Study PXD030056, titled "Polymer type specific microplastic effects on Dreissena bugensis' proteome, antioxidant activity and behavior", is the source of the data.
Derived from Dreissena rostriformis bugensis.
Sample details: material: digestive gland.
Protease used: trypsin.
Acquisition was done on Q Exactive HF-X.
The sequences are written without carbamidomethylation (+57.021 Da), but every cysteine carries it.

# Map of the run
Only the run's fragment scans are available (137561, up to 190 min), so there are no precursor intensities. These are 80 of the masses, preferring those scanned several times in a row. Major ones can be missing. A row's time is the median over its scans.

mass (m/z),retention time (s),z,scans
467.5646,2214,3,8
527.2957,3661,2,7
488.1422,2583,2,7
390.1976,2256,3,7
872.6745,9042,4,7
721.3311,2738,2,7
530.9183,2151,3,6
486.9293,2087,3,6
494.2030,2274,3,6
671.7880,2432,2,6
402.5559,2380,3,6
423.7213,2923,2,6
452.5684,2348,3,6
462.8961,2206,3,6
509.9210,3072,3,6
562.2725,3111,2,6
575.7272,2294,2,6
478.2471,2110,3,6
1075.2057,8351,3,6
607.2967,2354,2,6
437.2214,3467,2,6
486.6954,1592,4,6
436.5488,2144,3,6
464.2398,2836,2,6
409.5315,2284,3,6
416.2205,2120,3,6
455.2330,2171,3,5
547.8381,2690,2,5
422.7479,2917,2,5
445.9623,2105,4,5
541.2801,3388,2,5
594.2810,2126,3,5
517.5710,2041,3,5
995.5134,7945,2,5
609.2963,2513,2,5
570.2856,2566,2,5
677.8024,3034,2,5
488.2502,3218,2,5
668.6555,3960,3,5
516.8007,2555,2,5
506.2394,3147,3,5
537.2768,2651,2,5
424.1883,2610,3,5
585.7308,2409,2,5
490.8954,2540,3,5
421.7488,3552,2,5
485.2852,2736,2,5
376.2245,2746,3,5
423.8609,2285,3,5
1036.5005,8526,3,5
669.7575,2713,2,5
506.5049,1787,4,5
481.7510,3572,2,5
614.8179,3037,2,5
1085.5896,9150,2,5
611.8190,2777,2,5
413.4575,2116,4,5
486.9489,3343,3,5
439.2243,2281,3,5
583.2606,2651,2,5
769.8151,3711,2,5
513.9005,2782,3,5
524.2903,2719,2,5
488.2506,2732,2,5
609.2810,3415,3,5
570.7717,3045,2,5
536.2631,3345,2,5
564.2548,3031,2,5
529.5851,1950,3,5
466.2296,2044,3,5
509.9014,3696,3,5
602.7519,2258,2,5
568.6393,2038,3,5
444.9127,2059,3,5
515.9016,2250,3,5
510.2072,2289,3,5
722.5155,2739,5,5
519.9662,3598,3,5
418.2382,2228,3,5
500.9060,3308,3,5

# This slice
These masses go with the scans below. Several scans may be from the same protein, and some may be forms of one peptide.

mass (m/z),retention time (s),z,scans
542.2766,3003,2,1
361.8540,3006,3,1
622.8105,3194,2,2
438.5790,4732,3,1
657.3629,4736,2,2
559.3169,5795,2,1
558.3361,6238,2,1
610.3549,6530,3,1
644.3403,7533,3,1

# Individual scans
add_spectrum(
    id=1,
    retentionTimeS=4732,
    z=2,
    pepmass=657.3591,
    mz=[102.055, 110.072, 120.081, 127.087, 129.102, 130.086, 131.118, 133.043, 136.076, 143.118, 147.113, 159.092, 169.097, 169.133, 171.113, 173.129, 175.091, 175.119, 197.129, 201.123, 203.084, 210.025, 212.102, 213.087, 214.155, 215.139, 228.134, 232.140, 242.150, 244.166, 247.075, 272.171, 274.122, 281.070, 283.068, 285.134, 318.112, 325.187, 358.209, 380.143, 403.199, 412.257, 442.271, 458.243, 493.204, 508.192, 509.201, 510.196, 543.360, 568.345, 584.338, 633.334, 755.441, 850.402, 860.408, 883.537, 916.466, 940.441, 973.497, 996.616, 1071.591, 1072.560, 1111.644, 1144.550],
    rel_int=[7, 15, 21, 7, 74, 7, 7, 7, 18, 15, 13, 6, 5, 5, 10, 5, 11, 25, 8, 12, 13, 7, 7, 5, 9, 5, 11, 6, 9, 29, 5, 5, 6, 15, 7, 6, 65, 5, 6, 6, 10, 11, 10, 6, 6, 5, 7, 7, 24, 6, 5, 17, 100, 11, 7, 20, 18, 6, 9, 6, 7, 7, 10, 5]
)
Assignments: 175.119 (y1 +R), 543.360 (y5), 755.441 (y7 +PD), 883.537 (y8 +K), 442.271 (y8^2), 996.616 (y9 +I), 1111.644 (y10 +D), 203.084 (b2 +AM), 318.112 (b3 +D), 175.091 (a2)
First choice: AMDIKPDAIALR
Probability: 0.90
Source protein: Rieske domain-containing protein (DPMN_006726, A0A9D4RV85, Dreissena polymorpha)

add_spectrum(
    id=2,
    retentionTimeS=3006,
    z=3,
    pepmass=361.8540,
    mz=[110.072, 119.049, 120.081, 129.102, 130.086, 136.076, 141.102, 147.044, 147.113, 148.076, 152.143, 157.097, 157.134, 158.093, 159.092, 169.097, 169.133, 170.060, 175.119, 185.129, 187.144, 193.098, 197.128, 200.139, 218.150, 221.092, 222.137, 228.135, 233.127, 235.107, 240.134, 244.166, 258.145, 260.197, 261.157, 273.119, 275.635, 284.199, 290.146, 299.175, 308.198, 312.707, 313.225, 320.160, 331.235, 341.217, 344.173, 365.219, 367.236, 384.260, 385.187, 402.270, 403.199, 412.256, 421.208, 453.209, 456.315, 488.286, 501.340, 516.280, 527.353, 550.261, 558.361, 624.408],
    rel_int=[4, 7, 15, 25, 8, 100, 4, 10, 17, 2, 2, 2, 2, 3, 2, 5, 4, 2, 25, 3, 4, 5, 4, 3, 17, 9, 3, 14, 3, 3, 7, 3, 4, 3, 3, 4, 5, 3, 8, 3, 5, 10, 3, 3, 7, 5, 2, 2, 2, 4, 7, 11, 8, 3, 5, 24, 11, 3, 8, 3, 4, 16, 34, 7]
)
Assignments: 175.119 (y1 +R), 290.146 (y2 +D), 453.209 (y3 +Y), 550.261 (y4 +P), 275.635 (y4^2), 258.145 (b2 +EK), 421.208 (b3 +Y), 158.093 (y1-17), 273.119 (y2-17), 240.134 (b2-18), 403.199 (b3-18), 516.280 (b4-18), 136.076 (Y immonium)
First choice: EKYLPYDR
Probability: 0.99
Source protein: Rieske domain-containing protein (DPMN_006726, A0A9D4RV85, Dreissena polymorpha)

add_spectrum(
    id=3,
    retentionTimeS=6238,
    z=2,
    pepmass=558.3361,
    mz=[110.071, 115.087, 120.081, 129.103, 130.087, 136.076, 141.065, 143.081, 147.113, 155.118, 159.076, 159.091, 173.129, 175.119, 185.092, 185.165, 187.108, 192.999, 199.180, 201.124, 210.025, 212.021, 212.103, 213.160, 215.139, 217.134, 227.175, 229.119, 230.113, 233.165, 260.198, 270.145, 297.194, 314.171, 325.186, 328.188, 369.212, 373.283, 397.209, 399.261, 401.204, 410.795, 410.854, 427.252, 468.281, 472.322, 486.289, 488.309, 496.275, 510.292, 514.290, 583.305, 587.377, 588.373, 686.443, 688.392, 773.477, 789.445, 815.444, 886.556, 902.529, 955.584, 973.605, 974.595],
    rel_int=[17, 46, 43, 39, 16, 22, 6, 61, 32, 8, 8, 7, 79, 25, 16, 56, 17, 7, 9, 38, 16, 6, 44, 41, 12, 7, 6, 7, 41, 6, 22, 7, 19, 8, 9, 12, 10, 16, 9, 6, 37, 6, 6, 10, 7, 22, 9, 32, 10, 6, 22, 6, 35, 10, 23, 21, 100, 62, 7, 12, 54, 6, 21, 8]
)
Assignments: none made
First choice: no peptide assigned

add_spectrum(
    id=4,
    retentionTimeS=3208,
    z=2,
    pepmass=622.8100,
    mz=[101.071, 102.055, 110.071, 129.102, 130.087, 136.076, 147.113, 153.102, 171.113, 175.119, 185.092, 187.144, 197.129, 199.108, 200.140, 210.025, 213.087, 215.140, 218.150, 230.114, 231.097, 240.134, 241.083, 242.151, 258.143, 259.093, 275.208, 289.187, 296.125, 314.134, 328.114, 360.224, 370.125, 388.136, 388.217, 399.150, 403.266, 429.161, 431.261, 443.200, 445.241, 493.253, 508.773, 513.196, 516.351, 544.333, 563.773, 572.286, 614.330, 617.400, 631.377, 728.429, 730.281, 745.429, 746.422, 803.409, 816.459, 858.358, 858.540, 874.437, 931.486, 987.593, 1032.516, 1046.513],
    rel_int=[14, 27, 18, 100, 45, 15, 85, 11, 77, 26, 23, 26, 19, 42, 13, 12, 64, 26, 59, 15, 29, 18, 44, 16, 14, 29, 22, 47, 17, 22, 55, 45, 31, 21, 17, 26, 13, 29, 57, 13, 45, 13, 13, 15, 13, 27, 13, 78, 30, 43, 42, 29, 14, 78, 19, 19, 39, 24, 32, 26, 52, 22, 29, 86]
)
Assignments: 147.113 (y1 +K), 218.150 (y2 +A), 289.187 (y3 +A), 360.224 (y4 +A), 431.261 (y5 +A), 631.377 (y7 +SI), 816.459 (y9 +AN), 931.486 (y10 +D), 1046.513 (y11 +D), 572.286 (y12^2 +P), 199.108 (b2 +TP), 314.134 (b3 +D), 429.161 (b4 +D), 129.102 (y1-18), 130.087 (y1-17), 200.140 (y2-18), 563.773 (y12-17^2), 296.125 (b3-18), 171.113 (a2), 185.092 (int PD-28), 213.087 (int PD), 328.114 (int PDD), 399.150 (int PDDA), 513.196 (int PDDAN)
First choice: TPDDANSIAAAAK
Probability: 0.99
Source protein: Rieske domain-containing protein (DPMN_006726, A0A9D4RV85, Dreissena polymorpha)

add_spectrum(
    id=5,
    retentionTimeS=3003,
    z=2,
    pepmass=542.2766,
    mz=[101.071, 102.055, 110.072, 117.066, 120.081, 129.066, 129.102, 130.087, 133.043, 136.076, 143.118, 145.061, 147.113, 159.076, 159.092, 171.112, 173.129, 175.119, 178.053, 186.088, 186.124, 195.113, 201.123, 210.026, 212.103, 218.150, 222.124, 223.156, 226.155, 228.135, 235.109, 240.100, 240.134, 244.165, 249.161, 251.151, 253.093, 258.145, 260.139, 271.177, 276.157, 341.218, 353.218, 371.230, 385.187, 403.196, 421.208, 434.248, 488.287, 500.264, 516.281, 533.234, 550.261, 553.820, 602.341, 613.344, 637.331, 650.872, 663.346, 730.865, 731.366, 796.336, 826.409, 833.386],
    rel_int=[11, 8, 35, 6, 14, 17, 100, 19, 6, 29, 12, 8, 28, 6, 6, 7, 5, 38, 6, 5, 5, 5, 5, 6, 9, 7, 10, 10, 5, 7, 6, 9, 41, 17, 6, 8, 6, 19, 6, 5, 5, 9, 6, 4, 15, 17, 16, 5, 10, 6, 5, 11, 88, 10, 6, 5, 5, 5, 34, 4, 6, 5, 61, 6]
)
The same neutral mass as scan 2, in a different charge state and at about the same time. The peaks in common include that scan's b2, b3, y1 and y4.
Assignments: 175.119 (y1 +R), 550.261 (y4 +PYD), 663.346 (y5 +L), 826.409 (y6 +Y), 258.145 (b2 +EK), 421.208 (b3 +Y), 533.234 (y4-17), 240.134 (b2-18), 403.196 (b3-18), 516.281 (b4-18), 102.055 (a1), 136.076 (Y immonium)
First choice: EKYLPYDR
Probability: 0.95
Source protein: Rieske domain-containing protein (DPMN_006726, A0A9D4RV85, Dreissena polymorpha)

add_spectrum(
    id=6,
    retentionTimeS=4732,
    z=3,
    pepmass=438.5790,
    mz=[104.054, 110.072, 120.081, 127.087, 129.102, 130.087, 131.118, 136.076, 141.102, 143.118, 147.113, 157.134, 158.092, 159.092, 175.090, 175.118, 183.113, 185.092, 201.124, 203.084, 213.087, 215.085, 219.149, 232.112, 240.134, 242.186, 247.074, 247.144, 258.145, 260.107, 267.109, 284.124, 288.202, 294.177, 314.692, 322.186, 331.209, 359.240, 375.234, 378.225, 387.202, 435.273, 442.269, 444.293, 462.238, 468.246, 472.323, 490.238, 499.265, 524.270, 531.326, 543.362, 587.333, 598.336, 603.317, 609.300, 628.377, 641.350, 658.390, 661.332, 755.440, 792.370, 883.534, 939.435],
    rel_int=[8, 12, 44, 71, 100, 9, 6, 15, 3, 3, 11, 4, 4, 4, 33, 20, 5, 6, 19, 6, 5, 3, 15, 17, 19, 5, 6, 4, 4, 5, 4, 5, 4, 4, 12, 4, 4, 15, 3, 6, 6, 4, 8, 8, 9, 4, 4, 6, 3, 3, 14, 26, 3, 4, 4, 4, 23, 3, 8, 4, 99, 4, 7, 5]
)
The same neutral mass as scan 1, in a different charge state and at about the same time. Recurring here: scan 1's b2, y1, y5, y7, y8 and y8^2.
Assignments: 175.118 (y1 +R), 288.202 (y2 +L), 359.240 (y3 +A), 472.323 (y4 +I), 543.362 (y5 +A), 658.390 (y6 +D), 755.440 (y7 +P), 378.225 (y7^2), 883.534 (y8 +K), 442.269 (y8^2), 203.084 (b2 +AM), 158.092 (y1-17), 175.090 (a2), 284.124 (int PDA), 468.246 (int PDAIA), 104.054 (M immonium)
First choice: AMDIKPDAIALR
Probability: 0.99
Source protein: Rieske domain-containing protein (DPMN_006726, A0A9D4RV85, Dreissena polymorpha)

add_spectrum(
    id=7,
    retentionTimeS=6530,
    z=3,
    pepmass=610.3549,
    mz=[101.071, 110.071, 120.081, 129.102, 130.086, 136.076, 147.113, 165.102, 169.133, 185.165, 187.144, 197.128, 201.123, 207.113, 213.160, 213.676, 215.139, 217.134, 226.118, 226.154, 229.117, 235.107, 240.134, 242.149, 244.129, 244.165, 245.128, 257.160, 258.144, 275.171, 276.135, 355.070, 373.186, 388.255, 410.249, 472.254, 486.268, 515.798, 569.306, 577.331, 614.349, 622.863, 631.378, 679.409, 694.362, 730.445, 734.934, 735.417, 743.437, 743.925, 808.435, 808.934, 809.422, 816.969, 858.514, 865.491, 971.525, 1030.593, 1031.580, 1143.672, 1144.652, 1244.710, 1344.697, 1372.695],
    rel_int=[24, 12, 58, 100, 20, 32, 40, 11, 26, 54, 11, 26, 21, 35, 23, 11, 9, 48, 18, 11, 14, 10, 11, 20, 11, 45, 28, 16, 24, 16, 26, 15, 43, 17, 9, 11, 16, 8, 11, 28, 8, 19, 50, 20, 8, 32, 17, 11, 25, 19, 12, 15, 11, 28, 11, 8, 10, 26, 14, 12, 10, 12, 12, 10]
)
Assignments: 147.113 (y1 +K), 275.171 (y2 +Q), 388.255 (y3 +L), 244.165 (y4^2 +V), 631.378 (y6 +GS), 730.445 (y7 +V), 1030.593 (y10 +GDK), 515.798 (y10^2), 1143.672 (y11 +L), 1244.710 (y12 +T), 622.863 (y12^2), 679.409 (y13^2 +L), 743.437 (y14^2 +Q), 816.969 (y15^2 +F), 865.491 (y16^2 +P), 577.331 (y16^3), 197.128 (b2 +VP), 472.254 (b4 +FQ), 971.525 (b9), 129.102 (y1-18), 130.086 (y1-17), 257.160 (y2-18), 258.144 (y2-17), 614.349 (y6-17), 169.133 (a2), 185.165 (int VL-28), 187.144 (int LT-28), 213.160 (int VL), 215.139 (int LT), 217.134 (int PF-28), 242.149 (int QL), 244.129 (int DK), 245.128 (int PF), 276.135 (int FQ), 373.186 (int PFQ), 486.268 (int PFQL), 101.071 (Q immonium), 120.081 (F immonium)
First choice: VPFQLTLGDKVGSVLQK
Probability: 0.99
Source protein: Rieske domain-containing protein (DPMN_006726, A0A9D4RV85, Dreissena polymorpha)

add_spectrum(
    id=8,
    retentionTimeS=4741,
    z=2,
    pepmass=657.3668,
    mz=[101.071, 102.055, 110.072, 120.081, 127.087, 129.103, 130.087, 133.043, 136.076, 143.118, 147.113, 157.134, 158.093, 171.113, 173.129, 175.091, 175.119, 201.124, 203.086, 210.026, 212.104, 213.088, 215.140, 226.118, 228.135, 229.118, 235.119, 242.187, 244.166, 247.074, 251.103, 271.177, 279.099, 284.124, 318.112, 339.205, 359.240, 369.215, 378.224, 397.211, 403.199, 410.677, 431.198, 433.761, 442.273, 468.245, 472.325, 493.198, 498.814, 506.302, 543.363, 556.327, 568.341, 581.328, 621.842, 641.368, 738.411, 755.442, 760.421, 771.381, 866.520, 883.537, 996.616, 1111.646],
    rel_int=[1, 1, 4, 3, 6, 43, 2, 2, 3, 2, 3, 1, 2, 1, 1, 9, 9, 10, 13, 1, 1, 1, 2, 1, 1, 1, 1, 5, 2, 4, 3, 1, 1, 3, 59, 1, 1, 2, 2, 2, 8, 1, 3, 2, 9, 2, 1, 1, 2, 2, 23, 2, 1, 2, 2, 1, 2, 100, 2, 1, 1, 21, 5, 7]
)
The same neutral mass as scan 6, in a different charge state and at about the same time. Shared peaks include scan 6's y1, y3, y4, y5, y7, y7^2, y8 and y8^2.
Assignments: 175.119 (y1 +R), 359.240 (y3 +AL), 472.325 (y4 +I), 543.363 (y5 +A), 755.442 (y7 +PD), 378.224 (y7^2), 883.537 (y8 +K), 442.273 (y8^2), 996.616 (y9 +I), 498.814 (y9^2), 1111.646 (y10 +D), 556.327 (y10^2), 621.842 (y11^2 +M), 203.086 (b2 +AM), 318.112 (b3 +D), 431.198 (b4 +I), 158.093 (y1-17), 271.177 (y2-17), 641.368 (y6-17), 738.411 (y7-17), 369.215 (y7-18^2), 866.520 (y8-17), 433.761 (y8-17^2), 175.091 (a2), 403.199 (a4), 201.124 (int DI-28), 213.088 (int PD), 229.118 (int DI), 242.187 (int IK), 247.074 (int MD), 284.124 (int PDA), 397.211 (int PDAI), 468.245 (int PDAIA), 581.328 (int PDAIAL)
First choice: AMDIKPDAIALR
Probability: 0.99
Source protein: Rieske domain-containing protein (DPMN_006726, A0A9D4RV85, Dreissena polymorpha)

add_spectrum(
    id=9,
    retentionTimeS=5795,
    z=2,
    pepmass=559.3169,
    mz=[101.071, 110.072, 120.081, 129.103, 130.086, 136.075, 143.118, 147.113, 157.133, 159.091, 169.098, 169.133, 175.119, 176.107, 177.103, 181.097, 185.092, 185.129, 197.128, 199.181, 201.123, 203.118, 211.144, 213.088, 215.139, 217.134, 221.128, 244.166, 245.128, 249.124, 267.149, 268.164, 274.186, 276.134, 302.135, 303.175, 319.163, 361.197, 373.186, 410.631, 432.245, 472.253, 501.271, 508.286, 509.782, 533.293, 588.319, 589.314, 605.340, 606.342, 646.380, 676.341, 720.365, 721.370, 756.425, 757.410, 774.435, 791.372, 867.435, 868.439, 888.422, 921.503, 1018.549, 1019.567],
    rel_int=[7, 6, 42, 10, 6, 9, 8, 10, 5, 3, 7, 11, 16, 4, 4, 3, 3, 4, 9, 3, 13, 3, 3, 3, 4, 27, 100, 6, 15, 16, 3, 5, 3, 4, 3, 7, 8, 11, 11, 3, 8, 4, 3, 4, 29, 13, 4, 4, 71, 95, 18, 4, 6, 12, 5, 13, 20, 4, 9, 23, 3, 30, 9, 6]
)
Compared with scan 7, this peptide measures about 711.42 Da lighter. Shared peaks include that scan's b2, b4 and y1. Moved by the same mass, divided by the ion's charge: scan 7's y10 to 319.163 (y3 here), y11 to 432.245 (y4 here), y12 to 533.293 (y5 here), y12^2 to 267.149 (y5^2 here), y16^2 to 509.782 (y9^2 here).
Assignments: 147.113 (y1 +K), 319.163 (y3 +GD), 432.245 (y4 +L), 533.293 (y5 +T), 267.149 (y5^2), 646.380 (y6 +L), 774.435 (y7 +Q), 921.503 (y8 +F), 1018.549 (y9 +P), 509.782 (y9^2), 197.128 (b2 +VP), 472.253 (b4 +FQ), 129.103 (y1-18), 130.086 (y1-17), 302.135 (y3-17), 756.425 (y7-18), 757.410 (y7-17), 501.271 (y9-17^2), 169.133 (a2), 373.186 (int PFQ), 101.071 (Q immonium), 120.081 (F immonium)
First choice: VPFQLTLGDK
Probability: 0.99
Source protein: Rieske domain-containing protein (DPMN_006726, A0A9D4RV85, Dreissena polymorpha)
Probably co-isolated: TFFDPAVYR, 2+, precursor 558.28. Ions: 175.119 (y1), 249.124 (b2), 508.286 (y4), 605.340 (y5), 720.365 (y6), 867.435 (y7)

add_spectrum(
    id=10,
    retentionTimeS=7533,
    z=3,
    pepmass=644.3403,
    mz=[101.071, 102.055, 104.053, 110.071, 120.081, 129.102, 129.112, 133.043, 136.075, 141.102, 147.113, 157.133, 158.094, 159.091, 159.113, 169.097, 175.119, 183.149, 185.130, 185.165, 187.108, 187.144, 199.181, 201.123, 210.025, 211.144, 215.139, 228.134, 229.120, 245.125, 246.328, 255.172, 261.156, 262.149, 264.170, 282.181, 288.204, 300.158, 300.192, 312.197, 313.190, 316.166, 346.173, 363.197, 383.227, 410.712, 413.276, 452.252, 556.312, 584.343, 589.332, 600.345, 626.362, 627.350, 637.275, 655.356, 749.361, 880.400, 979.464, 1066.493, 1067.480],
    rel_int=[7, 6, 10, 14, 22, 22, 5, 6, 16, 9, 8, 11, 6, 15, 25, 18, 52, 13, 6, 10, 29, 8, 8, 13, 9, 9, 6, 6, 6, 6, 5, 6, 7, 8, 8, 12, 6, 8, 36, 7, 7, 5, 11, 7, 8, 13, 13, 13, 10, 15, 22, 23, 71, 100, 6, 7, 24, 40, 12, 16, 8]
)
Assignments: 175.119 (y1 +R), 288.204 (y2 +L), 589.332 (y5 +AET), 749.361 (y6 +C), 880.400 (y7 +M), 979.464 (y8 +V), 1066.493 (y9 +S), 187.108 (b2 +SV), 300.192 (b3 +L), 413.276 (b4 +I), 158.094 (y1-17), 169.097 (b2-18), 282.181 (b3-18), 159.113 (a2), 228.134 (int IGG), 102.055 (E immonium), 104.053 (M immonium), 129.112 (R immonium), 133.043 (C(cam) immonium)
First choice: SVLIIGGGPASVMCAETLR
Probability: 0.99
Source protein: Rieske domain-containing protein (DPMN_006726, A0A9D4RV85, Dreissena polymorpha)

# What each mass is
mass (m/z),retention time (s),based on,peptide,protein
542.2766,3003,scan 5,EKYLPYDR,Rieske domain-containing protein (A0A9D4RV85)
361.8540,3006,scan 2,EKYLPYDR,Rieske domain-containing protein (A0A9D4RV85)
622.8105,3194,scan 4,TPDDANSIAAAAK,Rieske domain-containing protein (A0A9D4RV85)
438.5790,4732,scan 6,AMDIKPDAIALR,Rieske domain-containing protein (A0A9D4RV85)
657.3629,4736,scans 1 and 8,AMDIKPDAIALR,Rieske domain-containing protein (A0A9D4RV85)
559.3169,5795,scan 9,VPFQLTLGDK,Rieske domain-containing protein (A0A9D4RV85)
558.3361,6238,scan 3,unlabelled,-
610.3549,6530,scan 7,VPFQLTLGDKVGSVLQK,Rieske domain-containing protein (A0A9D4RV85)
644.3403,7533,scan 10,SVLIIGGGPASVMCAETLR,Rieske domain-containing protein (A0A9D4RV85)

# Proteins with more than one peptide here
- Scans 1, 2, 4, 5, 6, 7, 8, 9 and 10: 6 peptides of Rieske domain-containing protein (DPMN_006726, A0A9D4RV85, Dreissena polymorpha). These scans cover residues 157-175, 189-196, 202-213, 280-292 and 327-343 of its 388 residues.